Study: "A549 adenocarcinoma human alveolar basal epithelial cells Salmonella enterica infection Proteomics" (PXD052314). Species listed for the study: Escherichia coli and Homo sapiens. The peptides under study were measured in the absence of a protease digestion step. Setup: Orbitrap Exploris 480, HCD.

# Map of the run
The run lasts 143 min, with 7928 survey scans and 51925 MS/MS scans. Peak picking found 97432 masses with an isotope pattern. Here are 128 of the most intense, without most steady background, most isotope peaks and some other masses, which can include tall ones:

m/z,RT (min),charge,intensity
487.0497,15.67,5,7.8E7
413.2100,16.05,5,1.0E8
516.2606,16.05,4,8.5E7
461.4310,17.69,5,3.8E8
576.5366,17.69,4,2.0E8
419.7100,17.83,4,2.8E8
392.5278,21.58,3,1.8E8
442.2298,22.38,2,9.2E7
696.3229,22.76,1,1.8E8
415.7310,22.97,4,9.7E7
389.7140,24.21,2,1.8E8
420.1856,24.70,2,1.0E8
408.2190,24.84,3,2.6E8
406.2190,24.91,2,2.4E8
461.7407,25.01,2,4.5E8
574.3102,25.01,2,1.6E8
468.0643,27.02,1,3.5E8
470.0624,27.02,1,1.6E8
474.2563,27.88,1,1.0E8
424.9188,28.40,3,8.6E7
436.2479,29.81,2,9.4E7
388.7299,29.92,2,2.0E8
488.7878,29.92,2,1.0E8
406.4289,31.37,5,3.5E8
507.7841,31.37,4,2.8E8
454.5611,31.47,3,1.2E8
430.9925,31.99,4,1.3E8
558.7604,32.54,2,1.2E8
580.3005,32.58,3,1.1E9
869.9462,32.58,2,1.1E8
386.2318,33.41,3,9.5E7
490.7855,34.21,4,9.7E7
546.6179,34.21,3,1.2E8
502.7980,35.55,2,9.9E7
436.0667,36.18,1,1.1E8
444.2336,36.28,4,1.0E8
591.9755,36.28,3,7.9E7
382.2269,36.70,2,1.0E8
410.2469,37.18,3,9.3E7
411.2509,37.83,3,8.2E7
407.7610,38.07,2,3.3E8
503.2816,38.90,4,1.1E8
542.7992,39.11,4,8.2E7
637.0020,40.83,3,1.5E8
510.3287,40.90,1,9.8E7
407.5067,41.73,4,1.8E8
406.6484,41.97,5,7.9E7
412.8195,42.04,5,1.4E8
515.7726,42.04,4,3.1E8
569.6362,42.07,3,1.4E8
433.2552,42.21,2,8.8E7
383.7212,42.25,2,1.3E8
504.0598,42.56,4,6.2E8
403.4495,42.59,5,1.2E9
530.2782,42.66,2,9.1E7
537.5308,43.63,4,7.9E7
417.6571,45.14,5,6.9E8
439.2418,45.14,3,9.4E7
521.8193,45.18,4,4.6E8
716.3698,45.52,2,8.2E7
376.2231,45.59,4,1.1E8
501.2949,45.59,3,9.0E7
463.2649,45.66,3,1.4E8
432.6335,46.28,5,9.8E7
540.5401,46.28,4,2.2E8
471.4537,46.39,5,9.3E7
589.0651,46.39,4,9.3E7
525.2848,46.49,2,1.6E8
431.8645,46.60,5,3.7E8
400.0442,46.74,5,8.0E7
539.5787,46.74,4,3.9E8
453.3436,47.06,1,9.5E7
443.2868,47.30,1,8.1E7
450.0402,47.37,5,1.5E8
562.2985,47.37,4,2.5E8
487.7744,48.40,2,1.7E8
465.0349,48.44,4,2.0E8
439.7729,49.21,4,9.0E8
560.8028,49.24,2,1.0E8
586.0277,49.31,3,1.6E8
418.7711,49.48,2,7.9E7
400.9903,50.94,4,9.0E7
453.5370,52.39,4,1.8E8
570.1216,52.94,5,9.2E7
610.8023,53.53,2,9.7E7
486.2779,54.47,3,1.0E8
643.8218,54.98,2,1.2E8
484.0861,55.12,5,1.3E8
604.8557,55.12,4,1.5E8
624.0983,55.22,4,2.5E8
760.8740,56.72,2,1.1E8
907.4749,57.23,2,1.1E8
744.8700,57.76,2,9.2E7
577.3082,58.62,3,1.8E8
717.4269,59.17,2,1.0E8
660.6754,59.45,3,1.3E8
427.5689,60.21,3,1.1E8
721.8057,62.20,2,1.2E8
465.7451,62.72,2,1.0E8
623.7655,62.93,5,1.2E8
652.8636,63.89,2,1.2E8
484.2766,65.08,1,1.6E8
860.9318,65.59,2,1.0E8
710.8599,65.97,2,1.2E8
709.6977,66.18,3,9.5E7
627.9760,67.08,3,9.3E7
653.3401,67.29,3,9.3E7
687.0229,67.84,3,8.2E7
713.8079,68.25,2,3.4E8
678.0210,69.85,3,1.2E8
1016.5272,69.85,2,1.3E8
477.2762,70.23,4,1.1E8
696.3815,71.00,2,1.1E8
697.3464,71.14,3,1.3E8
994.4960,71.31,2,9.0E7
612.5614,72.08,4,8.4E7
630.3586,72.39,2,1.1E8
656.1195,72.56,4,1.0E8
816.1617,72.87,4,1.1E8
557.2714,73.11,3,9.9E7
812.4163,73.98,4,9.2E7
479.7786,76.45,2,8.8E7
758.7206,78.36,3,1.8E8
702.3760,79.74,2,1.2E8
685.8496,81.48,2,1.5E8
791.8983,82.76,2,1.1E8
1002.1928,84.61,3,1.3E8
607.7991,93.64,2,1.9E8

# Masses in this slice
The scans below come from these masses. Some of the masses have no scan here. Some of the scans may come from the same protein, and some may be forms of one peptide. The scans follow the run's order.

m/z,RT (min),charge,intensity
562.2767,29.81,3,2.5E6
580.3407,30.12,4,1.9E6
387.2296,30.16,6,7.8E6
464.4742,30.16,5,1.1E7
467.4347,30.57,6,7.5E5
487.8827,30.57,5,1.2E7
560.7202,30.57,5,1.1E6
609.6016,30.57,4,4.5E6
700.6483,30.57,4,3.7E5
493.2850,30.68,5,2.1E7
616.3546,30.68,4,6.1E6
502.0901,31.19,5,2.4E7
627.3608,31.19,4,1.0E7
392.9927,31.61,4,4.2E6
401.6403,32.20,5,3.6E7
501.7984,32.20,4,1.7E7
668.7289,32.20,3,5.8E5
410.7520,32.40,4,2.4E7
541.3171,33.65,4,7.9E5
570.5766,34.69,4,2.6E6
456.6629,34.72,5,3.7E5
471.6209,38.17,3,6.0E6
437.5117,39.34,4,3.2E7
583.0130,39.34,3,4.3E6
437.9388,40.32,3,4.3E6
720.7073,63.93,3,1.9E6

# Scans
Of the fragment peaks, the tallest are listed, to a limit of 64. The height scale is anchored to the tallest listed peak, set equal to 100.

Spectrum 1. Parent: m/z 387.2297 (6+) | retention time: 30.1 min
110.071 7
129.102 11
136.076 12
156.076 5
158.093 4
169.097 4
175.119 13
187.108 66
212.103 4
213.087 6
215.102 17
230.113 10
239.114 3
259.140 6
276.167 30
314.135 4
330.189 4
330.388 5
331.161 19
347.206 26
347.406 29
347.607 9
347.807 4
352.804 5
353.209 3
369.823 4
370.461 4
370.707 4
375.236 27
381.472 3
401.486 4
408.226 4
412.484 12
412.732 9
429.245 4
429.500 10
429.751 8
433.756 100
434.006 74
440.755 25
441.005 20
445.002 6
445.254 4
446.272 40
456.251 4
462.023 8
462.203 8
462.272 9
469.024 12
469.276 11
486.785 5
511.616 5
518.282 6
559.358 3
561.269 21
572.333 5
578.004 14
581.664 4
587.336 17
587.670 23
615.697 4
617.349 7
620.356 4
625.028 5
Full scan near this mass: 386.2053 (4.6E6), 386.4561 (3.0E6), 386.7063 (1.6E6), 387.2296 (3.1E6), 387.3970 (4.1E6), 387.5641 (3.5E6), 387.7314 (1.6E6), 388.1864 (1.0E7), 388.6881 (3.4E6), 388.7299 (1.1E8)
Match: RSAHQVARYRPRAPIIAVTR, probable
From: Pyruvate kinase PKM (PKM, P14618)
Annotated peaks: 110.071 is imm(H); 136.076 is imm(Y); 158.093 is b3^2; 175.119 is y1; 259.140 is y2-17; 276.167 is y2; 375.236 is y3; 429.245 is y4-17; 446.272 is y4; 559.358 is y5; 587.336 is b15^3; 587.670 is b15^3 iso1; 625.028 is b16^3

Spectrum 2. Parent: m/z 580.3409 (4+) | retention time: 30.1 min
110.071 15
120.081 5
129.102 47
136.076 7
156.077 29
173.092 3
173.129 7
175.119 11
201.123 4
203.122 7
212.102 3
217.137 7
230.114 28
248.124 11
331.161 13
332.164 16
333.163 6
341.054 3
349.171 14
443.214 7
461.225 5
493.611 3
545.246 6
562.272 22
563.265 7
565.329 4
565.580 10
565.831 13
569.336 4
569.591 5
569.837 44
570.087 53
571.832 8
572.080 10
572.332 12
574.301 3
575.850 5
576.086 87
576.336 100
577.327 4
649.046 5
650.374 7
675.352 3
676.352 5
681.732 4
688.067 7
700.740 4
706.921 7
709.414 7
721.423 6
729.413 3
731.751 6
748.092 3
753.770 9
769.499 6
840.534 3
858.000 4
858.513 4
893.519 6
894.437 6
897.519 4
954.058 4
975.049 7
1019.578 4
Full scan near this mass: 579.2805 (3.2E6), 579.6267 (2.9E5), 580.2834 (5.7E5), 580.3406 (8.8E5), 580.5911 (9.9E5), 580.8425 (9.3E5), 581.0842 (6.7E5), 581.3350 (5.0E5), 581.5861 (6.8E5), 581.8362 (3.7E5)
Match: RSAHQVARYRPRAPIIAVTR, probable
From: Pyruvate kinase PKM (PKM, P14618)
Annotated peaks: 110.071 is imm(H); 136.076 is imm(Y); 175.119 is y1; 493.611 is b12^3; 563.265 is b5-17; 576.086 is precursor-17^4; 576.336 is precursor-17^4 iso1; 681.732 is b18^3; 706.921 is y12^2; 721.423 is y19^3; 769.499 is y7; 840.534 is y8

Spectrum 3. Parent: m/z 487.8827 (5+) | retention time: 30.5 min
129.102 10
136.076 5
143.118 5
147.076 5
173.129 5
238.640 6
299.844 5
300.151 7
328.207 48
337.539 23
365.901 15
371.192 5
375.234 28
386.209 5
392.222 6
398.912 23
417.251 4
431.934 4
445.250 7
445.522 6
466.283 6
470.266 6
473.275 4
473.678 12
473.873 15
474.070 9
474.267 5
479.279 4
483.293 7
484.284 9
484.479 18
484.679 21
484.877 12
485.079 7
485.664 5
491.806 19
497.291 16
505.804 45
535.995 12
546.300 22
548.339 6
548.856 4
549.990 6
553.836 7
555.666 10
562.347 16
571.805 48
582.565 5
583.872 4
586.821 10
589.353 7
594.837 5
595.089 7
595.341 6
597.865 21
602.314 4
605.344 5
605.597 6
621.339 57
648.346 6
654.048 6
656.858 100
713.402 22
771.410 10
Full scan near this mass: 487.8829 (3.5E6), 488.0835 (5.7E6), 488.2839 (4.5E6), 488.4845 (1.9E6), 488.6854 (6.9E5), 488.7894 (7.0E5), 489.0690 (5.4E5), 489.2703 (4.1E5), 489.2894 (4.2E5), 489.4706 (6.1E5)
Match: RYRPRAPIIAVTRNPQTARQA, probable
From: Pyruvate kinase PKM (PKM, P14618)
Annotated peaks: 136.076 is imm(Y); 238.640 is b3^2; 299.844 is b7^3; 337.539 is b8^3; 375.234 is b9^3; 386.209 is y7^2; 392.222 is b6-17^2; 398.912 is b10^3; 431.934 is b11^3; 445.250 is y4; 484.284 is precursor-18^5; 484.479 is precursor-17^5; 484.679 is precursor-17^5 iso1; 484.877 is precursor-17^5 iso2; 485.079 is precursor-17^5 iso3; 497.291 is b8-17^2; 505.804 is b8^2; 546.300 is y5; 553.836 is b9-17^2; 555.666 is b14^3; 562.347 is b9^2; 571.805 is y10^2; 589.353 is b10-17^2; 597.865 is b10^2; 621.339 is y11^2; 648.346 is y12-17^2; 654.048 is y18^3; 656.858 is y12^2; 713.402 is y13^2; 771.410 is y7

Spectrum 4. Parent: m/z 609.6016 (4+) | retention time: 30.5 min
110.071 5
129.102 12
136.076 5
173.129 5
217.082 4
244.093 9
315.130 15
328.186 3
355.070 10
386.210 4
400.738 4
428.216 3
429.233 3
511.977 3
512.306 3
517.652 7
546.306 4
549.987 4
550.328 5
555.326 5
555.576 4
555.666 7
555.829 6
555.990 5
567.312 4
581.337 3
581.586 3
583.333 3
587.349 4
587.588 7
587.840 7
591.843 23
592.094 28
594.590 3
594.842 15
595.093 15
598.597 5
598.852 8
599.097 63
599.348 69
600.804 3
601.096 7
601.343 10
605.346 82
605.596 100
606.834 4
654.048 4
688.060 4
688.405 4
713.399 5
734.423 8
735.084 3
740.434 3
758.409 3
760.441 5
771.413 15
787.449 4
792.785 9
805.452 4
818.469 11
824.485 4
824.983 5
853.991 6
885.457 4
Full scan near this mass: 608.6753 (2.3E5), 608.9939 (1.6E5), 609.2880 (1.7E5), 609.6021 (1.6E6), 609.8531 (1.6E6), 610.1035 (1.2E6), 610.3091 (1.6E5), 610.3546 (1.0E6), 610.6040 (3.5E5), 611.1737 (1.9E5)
The same neutral mass as scan 3, in a different charge state and at about the same time. The peaks in common include scan 3's b14^3, y5, y7, y7^2, y13^2 and y18^3.
Match: RYRPRAPIIAVTRNPQTARQA, probable
From: Pyruvate kinase PKM (PKM, P14618)
Annotated peaks: 136.076 is imm(Y); 386.210 is y7^2; 400.738 is b6^2; 517.652 is b13^3; 546.306 is y5; 555.666 is b14^3; 605.346 is precursor-17^4; 605.596 is precursor-17^4 iso1; 654.048 is y18^3; 688.060 is b18^3; 713.399 is y13^2; 760.441 is y20^3; 771.413 is y7; 818.469 is y15^2; 824.485 is b14-17^2; 824.983 is b14-17^2 iso1; 853.991 is y16^2; 885.457 is y8

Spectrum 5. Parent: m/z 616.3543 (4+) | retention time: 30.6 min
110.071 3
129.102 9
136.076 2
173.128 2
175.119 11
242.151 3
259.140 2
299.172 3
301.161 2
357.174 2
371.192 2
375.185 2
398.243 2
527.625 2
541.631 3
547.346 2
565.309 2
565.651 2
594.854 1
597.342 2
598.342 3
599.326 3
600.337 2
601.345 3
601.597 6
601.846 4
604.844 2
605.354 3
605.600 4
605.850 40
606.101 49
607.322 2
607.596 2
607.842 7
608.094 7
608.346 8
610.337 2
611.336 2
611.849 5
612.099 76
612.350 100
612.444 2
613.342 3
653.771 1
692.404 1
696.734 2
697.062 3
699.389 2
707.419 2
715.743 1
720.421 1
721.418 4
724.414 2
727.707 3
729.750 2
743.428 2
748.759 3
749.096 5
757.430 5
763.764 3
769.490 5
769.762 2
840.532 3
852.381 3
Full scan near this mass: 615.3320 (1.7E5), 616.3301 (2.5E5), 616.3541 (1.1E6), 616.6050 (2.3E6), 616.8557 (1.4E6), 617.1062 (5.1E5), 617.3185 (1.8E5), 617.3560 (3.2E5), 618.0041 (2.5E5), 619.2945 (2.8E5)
Relative to scan 2, this peptide measures about 144.05 Da heavier. Shared peaks include that scan's y1, y7, y8 and y19^3. Shifted by that mass, divided by the ion's charge: that scan's b12^3 to 541.631 (b14^3 here), b18^3 to 729.750 (b20^3 here).
Match: SGRSAHQVARYRPRAPIIAVTR, probable
From: Pyruvate kinase PKM (PKM, P14618)
Annotated peaks: 110.071 is imm(H); 136.076 is imm(Y); 175.119 is y1; 259.140 is y2-17; 299.172 is internal QVA; 301.161 is b3; 541.631 is b14^3; 547.346 is y10^2; 565.309 is b15^3; 607.322 is b11^2; 611.849 is precursor-18^4; 612.099 is precursor-17^4; 612.350 is precursor-17^4 iso1; 692.404 is y18^3; 696.734 is b19^3; 721.418 is y19^3; 729.750 is b20^3; 769.490 is y7; 840.532 is y8

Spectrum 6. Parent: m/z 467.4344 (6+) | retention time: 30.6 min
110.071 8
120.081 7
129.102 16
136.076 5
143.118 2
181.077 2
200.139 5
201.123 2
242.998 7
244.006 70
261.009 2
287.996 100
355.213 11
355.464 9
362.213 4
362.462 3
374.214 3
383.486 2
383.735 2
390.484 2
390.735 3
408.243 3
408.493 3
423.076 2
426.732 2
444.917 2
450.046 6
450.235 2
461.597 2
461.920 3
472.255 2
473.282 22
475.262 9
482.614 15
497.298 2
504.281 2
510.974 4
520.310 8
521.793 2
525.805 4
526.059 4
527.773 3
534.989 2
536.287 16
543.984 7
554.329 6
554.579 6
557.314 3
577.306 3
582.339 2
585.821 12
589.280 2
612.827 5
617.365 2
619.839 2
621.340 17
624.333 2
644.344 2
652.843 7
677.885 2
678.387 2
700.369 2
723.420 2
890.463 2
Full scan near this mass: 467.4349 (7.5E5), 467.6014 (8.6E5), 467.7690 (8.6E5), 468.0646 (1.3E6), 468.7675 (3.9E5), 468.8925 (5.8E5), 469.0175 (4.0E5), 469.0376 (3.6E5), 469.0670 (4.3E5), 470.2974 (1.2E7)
Match: HQVARYRPRAPIIAVTRNPQTARQ, probable
From: Pyruvate kinase PKM (PKM, P14618)
Annotated peaks: 110.071 is imm(H); 136.076 is imm(Y); 374.214 is y3; 444.917 is b11^3; 475.262 is y4; 482.614 is b12^3; 520.310 is b13^3; 527.773 is y9-17^2; 536.287 is y9^2; 543.984 is b14^3; 577.306 is y10-17^2; 585.821 is y10^2; 612.827 is y11-17^2; 621.340 is y11^2; 677.885 is y12^2; 678.387 is y12^2 iso1; 700.369 is y6; 723.420 is b12^2

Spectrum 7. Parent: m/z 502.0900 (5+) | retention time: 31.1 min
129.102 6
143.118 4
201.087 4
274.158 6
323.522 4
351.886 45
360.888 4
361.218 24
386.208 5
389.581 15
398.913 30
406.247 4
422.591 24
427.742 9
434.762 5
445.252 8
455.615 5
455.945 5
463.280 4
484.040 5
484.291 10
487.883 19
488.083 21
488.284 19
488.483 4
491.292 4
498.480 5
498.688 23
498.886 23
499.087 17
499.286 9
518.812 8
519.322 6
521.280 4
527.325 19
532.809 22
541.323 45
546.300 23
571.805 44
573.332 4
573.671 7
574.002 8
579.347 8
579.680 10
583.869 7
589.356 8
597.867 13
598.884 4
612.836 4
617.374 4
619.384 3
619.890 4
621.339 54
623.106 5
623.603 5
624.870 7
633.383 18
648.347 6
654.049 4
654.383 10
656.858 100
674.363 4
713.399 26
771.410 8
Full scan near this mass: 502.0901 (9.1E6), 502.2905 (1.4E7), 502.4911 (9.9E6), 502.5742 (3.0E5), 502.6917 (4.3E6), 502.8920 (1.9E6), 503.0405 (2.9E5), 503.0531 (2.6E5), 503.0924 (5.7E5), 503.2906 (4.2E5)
Against scan 4, the neutral mass is about 71.04 Da heavier. Shared peaks include scan 4's y5, y7, y7^2, y13^2 and y18^3. Shifted by that mass, divided by the ion's charge: that scan's b14^3 to 579.347 (b15^3 here).
Match: ARYRPRAPIIAVTRNPQTARQA, secure
From: Pyruvate kinase PKM (PKM, P14618)
Annotated peaks: 201.087 is y2-17; 274.158 is b4^2; 323.522 is b8^3; 361.218 is b9^3; 386.208 is y7^2; 398.913 is b10^3; 422.591 is b11^3; 427.742 is b7-17^2; 445.252 is y4; 455.615 is b12^3; 455.945 is b12^3 iso1; 487.883 is y21^5; 488.083 is y21^5 iso1; 488.284 is y21^5 iso2; 488.483 is y21^5 iso3; 498.688 is precursor-17^5; 498.886 is precursor-17^5 iso1; 499.087 is precursor-17^5 iso2; 499.286 is precursor-17^5 iso3; 521.280 is y9^2; 532.809 is b9-17^2; 541.323 is b9^2; 546.300 is y5; 571.805 is y10^2; 579.347 is b15^3; 579.680 is b15^3 iso1; 589.356 is b10-17^2; 597.867 is b10^2; 621.339 is y11^2; 624.870 is b11-17^2; 633.383 is b11^2; 648.347 is y12-17^2; 654.049 is y18^3; 654.383 is b17^3; 656.858 is y12^2; 674.363 is y6; 713.399 is y13^2; 771.410 is y7

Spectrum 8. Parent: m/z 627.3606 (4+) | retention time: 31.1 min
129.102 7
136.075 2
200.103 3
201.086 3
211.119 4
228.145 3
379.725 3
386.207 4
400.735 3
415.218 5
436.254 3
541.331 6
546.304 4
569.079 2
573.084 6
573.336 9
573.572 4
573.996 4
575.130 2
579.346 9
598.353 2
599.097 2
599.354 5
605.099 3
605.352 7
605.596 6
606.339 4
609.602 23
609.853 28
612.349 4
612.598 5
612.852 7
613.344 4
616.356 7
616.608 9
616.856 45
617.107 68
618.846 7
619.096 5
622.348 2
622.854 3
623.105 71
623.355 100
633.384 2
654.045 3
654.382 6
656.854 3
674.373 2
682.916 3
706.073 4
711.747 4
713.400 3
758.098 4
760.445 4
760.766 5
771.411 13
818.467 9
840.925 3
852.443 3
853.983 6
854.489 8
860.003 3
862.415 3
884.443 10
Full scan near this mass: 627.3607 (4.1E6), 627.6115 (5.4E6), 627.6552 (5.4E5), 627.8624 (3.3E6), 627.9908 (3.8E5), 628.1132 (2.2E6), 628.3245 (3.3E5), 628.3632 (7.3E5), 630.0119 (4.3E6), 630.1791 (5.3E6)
Same neutral mass as scan 7, at another charge and at about the same time. Shared peaks include that scan's b15^3, b17^3, y5, y7, y7^2, y12^2, y13^2 and y18^3.
Match: ARYRPRAPIIAVTRNPQTARQA, secure
From: Pyruvate kinase PKM (PKM, P14618)
Annotated peaks: 136.075 is imm(Y); 200.103 is y2-18; 201.086 is y2-17; 211.119 is b2-17; 228.145 is b2; 386.207 is y7^2; 400.735 is b6^2; 436.254 is b7^2; 541.331 is b9^2; 546.304 is y5; 579.346 is b15^3; 609.602 is y21^4; 609.853 is y21^4 iso1; 622.854 is precursor-18^4; 623.105 is precursor-17^4; 623.355 is precursor-17^4 iso1; 633.384 is b11^2; 654.045 is y18^3; 654.382 is b17^3; 656.854 is y12^2; 682.916 is b12^2; 706.073 is y19^3; 711.747 is b19^3; 713.400 is y13^2; 760.445 is y20^3; 771.411 is y7; 818.467 is y15^2; 853.983 is y16^2; 854.489 is b7-17; 860.003 is b15-17^2

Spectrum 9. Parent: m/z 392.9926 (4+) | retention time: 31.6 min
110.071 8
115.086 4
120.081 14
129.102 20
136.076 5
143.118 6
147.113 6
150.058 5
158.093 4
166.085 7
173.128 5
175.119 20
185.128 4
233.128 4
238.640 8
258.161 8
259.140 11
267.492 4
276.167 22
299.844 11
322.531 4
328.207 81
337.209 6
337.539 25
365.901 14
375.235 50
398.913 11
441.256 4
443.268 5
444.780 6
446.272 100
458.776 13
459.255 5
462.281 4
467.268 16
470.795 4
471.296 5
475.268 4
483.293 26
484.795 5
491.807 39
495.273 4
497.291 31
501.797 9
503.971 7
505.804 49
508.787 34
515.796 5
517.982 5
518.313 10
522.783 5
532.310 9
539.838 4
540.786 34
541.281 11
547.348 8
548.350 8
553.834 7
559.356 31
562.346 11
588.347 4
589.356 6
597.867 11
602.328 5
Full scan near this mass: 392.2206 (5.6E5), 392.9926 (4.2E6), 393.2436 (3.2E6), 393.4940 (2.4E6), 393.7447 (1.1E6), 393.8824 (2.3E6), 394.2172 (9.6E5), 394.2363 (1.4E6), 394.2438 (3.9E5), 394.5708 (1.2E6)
Compared with scan 1, this peptide measures about 749.39 Da lighter. Recurring here: that scan's y1, y2, y3, y4 and y5. Moved by the same mass, divided by the ion's charge: that scan's b15^3 to 337.539 (b8^3 here).
Match: RYRPRAPIIAVTR, secure
From: Pyruvate kinase PKM (PKM, P14618)
Annotated peaks: 136.076 is imm(Y); 158.093 is y1-17; 175.119 is y1; 185.128 is internal IA; 238.640 is b3^2; 259.140 is y2-17; 267.492 is b6^3; 276.167 is y2; 299.844 is b7^3; 328.207 is y6-17^2; 337.539 is b8^3; 375.235 is y3; 398.913 is b10^3; 446.272 is y4; 497.291 is b8-17^2; 505.804 is b8^2; 547.348 is y10^2; 553.834 is b9-17^2; 559.356 is y5; 562.346 is b9^2; 589.356 is b10-17^2; 597.867 is b10^2

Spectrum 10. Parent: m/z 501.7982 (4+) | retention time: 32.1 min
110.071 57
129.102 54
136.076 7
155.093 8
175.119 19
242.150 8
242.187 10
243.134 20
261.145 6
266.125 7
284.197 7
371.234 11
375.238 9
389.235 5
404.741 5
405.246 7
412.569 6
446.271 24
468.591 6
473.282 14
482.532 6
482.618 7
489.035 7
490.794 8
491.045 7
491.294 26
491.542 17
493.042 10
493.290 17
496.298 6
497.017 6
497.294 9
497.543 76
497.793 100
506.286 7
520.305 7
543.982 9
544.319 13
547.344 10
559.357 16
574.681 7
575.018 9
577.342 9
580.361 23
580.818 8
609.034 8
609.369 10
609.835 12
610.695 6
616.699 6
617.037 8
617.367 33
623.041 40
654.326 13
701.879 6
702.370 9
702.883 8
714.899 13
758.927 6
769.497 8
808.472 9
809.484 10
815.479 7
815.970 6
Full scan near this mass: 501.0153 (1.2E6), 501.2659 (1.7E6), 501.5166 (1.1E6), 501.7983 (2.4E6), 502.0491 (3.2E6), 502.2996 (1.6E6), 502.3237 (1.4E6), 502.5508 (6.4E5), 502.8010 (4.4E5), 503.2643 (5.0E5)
Against scan 1, the neutral mass is about 314.17 Da lighter. Recurring here: scan 1's y1, y3, y4 and y5. Moved by the same mass, divided by the ion's charge: scan 1's b15^3 to 482.618 (b12^3 here), b16^3 to 520.305 (b13^3 here).
Match: HQVARYRPRAPIIAVTR, secure
From: Pyruvate kinase PKM (PKM, P14618)
Annotated peaks: 110.071 is imm(H); 136.076 is imm(Y); 175.119 is y1; 266.125 is b2; 284.197 is internal IAV; 375.238 is y3; 412.569 is b10^3; 446.271 is y4; 482.618 is b12^3; 497.294 is precursor-18^4; 497.543 is precursor-17^4; 497.793 is precursor-17^4 iso1; 520.305 is b13^3; 543.982 is b14^3; 544.319 is b14^3 iso1; 547.344 is y10^2; 559.357 is y5; 580.361 is y15^3; 609.835 is b10-17^2; 610.695 is b16^3; 623.041 is y16^3; 714.899 is b12-17^2; 769.497 is y7; 815.479 is b14^2

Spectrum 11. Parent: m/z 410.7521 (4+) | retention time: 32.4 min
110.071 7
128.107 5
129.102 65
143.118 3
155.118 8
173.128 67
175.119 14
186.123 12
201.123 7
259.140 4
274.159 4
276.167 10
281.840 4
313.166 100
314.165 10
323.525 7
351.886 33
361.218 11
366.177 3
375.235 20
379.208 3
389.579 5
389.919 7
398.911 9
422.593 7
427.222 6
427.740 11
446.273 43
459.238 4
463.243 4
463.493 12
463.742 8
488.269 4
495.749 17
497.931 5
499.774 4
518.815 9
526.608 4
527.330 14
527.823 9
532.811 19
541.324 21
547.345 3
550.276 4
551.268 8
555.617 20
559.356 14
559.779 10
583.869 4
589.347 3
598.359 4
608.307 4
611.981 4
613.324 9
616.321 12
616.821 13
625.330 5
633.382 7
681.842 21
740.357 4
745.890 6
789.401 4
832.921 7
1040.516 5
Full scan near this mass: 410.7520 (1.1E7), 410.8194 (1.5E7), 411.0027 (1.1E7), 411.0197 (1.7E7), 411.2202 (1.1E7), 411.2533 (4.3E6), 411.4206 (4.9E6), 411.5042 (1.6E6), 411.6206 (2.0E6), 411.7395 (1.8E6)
Compared with scan 9, the neutral mass is about 71.04 Da heavier. The peaks in common include that scan's y1, y2, y3, y4, y5 and y10^2. Moved by the same mass, divided by the ion's charge: scan 9's b3^2 to 274.159 (b4^2 here), b7^3 to 323.525 (b8^3 here), b8^2 to 541.324 (b9^2 here), b8^3 to 361.218 (b9^3 here), b10^2 to 633.382 (b11^2 here).
Match: ARYRPRAPIIAVTR, secure
From: Pyruvate kinase PKM (PKM, P14618)
Annotated peaks: 175.119 is y1; 259.140 is y2-17; 274.159 is b4^2; 276.167 is y2; 323.525 is b8^3; 361.218 is b9^3; 375.235 is y3; 398.911 is b10^3; 422.593 is b11^3; 427.740 is b7-17^2; 446.273 is y4; 532.811 is b9-17^2; 541.324 is b9^2; 547.345 is y10^2; 559.356 is y5; 589.347 is b10-17^2; 633.382 is b11^2

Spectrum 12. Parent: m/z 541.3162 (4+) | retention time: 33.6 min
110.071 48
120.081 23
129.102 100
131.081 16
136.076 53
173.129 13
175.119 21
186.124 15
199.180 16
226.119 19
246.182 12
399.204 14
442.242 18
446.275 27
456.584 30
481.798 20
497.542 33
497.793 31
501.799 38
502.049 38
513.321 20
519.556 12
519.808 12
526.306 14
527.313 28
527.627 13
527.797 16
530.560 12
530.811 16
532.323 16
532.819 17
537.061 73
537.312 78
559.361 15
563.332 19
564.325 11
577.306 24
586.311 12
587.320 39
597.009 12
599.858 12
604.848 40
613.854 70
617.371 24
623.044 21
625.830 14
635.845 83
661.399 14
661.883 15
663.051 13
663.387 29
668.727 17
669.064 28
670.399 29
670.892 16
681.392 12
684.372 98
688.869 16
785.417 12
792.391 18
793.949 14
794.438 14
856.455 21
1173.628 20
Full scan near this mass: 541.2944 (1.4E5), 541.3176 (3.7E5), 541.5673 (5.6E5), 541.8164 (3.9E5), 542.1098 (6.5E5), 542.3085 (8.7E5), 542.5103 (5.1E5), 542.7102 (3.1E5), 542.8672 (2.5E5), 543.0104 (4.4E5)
Match: SAHQVARYRPRAPIIAVTR, uncertain
From: Pyruvate kinase PKM (PKM, P14618), if the peptide is right
Annotated peaks: 110.071 is imm(H); 131.081 is a2; 136.076 is imm(Y); 175.119 is y1; 446.275 is y4; 501.799 is y17^4; 502.049 is y17^4 iso1; 519.556 is y18^4; 519.808 is y18^4 iso1; 537.061 is precursor-17^4; 537.312 is precursor-17^4 iso1; 559.361 is y5; 623.044 is y16^3; 663.387 is b18^3; 668.727 is y17^3; 669.064 is y17^3 iso1; 688.869 is b12-17^2; 793.949 is b14-17^2

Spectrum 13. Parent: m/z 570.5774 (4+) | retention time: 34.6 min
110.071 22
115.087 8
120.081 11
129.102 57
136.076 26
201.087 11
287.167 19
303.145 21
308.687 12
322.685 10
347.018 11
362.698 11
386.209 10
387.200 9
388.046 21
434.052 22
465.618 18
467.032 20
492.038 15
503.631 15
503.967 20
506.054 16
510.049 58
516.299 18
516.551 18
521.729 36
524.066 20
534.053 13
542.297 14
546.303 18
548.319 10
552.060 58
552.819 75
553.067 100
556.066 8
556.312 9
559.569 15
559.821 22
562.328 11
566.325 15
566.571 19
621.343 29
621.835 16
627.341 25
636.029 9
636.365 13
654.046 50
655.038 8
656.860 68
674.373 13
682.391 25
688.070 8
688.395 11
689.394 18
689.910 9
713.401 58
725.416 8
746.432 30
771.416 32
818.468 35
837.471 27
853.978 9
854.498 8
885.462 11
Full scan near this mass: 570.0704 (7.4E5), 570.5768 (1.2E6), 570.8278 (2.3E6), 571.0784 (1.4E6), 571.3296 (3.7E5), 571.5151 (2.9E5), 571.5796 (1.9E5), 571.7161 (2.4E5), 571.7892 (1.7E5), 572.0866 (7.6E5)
Compared with scan 3, the neutral mass is about 156.10 Da lighter. Recurring here: scan 3's y5, y7, y7^2, y11^2, y12^2, y13^2 and y18^3. Shifted by that mass, divided by the ion's charge: scan 3's b14^3 to 503.631 (b13^3 here).
Match: YRPRAPIIAVTRNPQTARQA, secure
From: Pyruvate kinase PKM (PKM, P14618)
Annotated peaks: 136.076 is imm(Y); 201.087 is y2-17; 287.167 is b4^2; 303.145 is b2-17; 322.685 is b5^2; 362.698 is b6-17^2; 386.209 is y7^2; 465.618 is b12^3; 503.631 is b13^3; 503.967 is b13^3 iso1; 546.303 is y5; 566.325 is precursor-17^4; 566.571 is precursor-17^4 iso1; 621.343 is y11^2; 627.341 is b5-17; 636.029 is b17^3; 636.365 is b17^3 iso1; 654.046 is y18^3; 656.860 is y12^2; 688.070 is b18^3; 713.401 is y13^2; 746.432 is b13-17^2; 771.416 is y7; 818.468 is y15^2; 837.471 is b7-17; 853.978 is y16^2; 854.498 is b7; 885.462 is y8

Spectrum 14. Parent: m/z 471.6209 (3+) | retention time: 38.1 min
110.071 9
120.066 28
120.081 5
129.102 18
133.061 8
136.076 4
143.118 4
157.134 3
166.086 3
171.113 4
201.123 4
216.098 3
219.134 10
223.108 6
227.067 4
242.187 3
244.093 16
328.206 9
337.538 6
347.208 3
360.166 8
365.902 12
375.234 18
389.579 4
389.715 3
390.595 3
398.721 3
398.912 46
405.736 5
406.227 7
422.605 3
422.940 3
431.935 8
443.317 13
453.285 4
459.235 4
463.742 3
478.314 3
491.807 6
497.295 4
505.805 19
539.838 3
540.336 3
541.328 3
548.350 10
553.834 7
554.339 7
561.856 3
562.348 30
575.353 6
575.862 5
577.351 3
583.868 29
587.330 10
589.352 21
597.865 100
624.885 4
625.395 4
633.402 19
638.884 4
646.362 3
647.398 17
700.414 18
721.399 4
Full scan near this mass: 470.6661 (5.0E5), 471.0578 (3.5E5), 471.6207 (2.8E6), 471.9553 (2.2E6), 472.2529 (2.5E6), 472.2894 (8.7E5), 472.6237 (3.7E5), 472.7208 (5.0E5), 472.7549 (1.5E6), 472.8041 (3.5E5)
Against scan 9, the neutral mass is about 156.10 Da lighter. Shared peaks include that scan's b8^2, b9^2 and b10^2. Shifted by that mass: that scan's y2 to 120.066 (y1 here), y3 to 219.134 (y2 here).
Match: RYRPRAPIIAVT, probable
From: Pyruvate kinase PKM (PKM, P14618)
Annotated peaks: 120.066 is y1; 136.076 is imm(Y); 201.123 is y2-18; 219.134 is y2; 497.295 is b8-17^2; 505.805 is b8^2; 553.834 is b9-17^2; 554.339 is b9-17^2 iso1; 562.348 is b9^2; 589.352 is b10-17^2; 597.865 is b10^2; 638.884 is b11-17^2; 647.398 is b11^2
Looks chimeric with: DQLKVHGF/2 at m/z 472.25, with 166.086 is y1; 223.108 is y2; 244.093 is b2; 360.166 is y3; 459.235 is y4; 587.330 is y5; 700.414 is y6; 721.399 is b6

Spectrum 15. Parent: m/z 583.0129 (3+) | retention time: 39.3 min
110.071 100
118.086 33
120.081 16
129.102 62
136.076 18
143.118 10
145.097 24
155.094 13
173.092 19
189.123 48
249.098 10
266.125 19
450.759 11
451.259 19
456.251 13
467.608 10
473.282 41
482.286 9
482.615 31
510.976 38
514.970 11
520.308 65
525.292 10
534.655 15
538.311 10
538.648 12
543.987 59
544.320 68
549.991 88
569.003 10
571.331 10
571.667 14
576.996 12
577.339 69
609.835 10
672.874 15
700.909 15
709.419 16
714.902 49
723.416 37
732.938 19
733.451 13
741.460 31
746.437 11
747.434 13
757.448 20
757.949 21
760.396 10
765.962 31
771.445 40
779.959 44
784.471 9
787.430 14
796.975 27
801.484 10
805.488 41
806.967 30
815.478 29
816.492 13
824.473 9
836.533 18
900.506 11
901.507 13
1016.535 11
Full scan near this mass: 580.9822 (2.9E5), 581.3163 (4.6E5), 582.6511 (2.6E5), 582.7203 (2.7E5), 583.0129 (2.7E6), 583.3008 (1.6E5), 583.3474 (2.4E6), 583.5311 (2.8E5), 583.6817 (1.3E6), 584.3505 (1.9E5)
Against scan 10, the neutral mass is about 257.15 Da lighter. Shared peaks include scan 10's b2 and b14^2. Shifted by that mass: scan 10's y3 to 118.086 (y1 here), y4 to 189.123 (y2 here).
Match: HQVARYRPRAPIIAV, probable
From: Pyruvate kinase PKM (PKM, P14618)
Annotated peaks: 110.071 is imm(H); 118.086 is y1; 136.076 is imm(Y); 189.123 is y2; 249.098 is b2-17; 266.125 is b2; 456.251 is b7^2; 577.339 is precursor-17^3; 609.835 is b10-17^2; 714.902 is b12-17^2; 723.416 is b12^2; 732.938 is y13-17^2; 741.460 is y13^2; 771.445 is b13-17^2; 779.959 is b13^2; 796.975 is y14-17^2; 805.488 is y14^2; 806.967 is b14-17^2; 815.478 is b14^2; 836.533 is y8

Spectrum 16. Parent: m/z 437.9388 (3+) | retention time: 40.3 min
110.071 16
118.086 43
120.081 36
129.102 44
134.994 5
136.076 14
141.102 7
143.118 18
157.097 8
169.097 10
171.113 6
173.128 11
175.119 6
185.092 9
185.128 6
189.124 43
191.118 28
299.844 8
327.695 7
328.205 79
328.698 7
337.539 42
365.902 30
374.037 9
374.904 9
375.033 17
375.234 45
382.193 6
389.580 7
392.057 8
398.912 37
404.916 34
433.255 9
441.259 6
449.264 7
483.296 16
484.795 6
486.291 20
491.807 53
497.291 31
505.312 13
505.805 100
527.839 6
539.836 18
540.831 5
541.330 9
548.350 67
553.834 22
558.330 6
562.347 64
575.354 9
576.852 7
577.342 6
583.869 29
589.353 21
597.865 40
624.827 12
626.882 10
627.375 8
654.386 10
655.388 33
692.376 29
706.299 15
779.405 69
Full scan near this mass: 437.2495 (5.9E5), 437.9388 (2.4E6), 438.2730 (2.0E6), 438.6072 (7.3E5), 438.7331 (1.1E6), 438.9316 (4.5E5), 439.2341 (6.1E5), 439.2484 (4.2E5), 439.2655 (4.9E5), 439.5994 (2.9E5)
Relative to scan 14, the neutral mass is about 101.05 Da lighter. Shared peaks include scan 14's b8^2, b9^2 and b10^2. Shifted by that mass: scan 14's y2 to 118.086 (y1 here).
Match: RYRPRAPIIAV, probable
From: Pyruvate kinase PKM (PKM, P14618)
Annotated peaks: 118.086 is y1; 136.076 is imm(Y); 171.113 is y2-18; 189.124 is y2; 449.264 is b7^2; 497.291 is b8-17^2; 505.805 is b8^2; 553.834 is b9-17^2; 562.347 is b9^2; 589.353 is b10-17^2; 597.865 is b10^2

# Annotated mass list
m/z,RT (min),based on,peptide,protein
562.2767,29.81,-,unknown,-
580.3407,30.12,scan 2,RSAHQVARYRPRAPIIAVTR,PKM
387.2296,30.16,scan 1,RSAHQVARYRPRAPIIAVTR,PKM
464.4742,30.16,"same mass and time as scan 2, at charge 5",RSAHQVARYRPRAPIIAVTR,PKM
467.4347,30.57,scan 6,HQVARYRPRAPIIAVTRNPQTARQ,PKM
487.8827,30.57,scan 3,RYRPRAPIIAVTRNPQTARQA,PKM
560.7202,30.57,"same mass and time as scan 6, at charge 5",HQVARYRPRAPIIAVTRNPQTARQ,PKM
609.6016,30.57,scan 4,RYRPRAPIIAVTRNPQTARQA,PKM
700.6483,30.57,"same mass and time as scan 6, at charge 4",HQVARYRPRAPIIAVTRNPQTARQ,PKM
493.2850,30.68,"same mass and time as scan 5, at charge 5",SGRSAHQVARYRPRAPIIAVTR,PKM
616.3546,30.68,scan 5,SGRSAHQVARYRPRAPIIAVTR,PKM
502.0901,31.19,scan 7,ARYRPRAPIIAVTRNPQTARQA,PKM
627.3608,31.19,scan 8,ARYRPRAPIIAVTRNPQTARQA,PKM
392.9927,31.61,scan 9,RYRPRAPIIAVTR,PKM
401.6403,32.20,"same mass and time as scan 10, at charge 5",HQVARYRPRAPIIAVTR,PKM
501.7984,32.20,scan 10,HQVARYRPRAPIIAVTR,PKM
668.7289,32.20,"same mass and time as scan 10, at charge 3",HQVARYRPRAPIIAVTR,PKM
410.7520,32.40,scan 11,ARYRPRAPIIAVTR,PKM
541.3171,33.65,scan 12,SAHQVARYRPRAPIIAVTR (only a guess),"PKM, if the peptide is right"
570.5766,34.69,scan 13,YRPRAPIIAVTRNPQTARQA,PKM
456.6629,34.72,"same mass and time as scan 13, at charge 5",YRPRAPIIAVTRNPQTARQA,PKM
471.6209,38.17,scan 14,RYRPRAPIIAVT,PKM
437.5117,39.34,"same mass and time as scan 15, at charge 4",HQVARYRPRAPIIAV,PKM
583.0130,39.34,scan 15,HQVARYRPRAPIIAV,PKM
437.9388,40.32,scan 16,RYRPRAPIIAV,PKM
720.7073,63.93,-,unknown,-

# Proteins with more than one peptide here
- Scans 1, 2, 3, 4, 5, 6, 7, 8, 9, 10, 11, 13, 14, 15 and 16: 12 peptides of Pyruvate kinase PKM (PKM, P14618). These scans cover residues 434-463 of its 531 residues. Scan 12 may belong here too.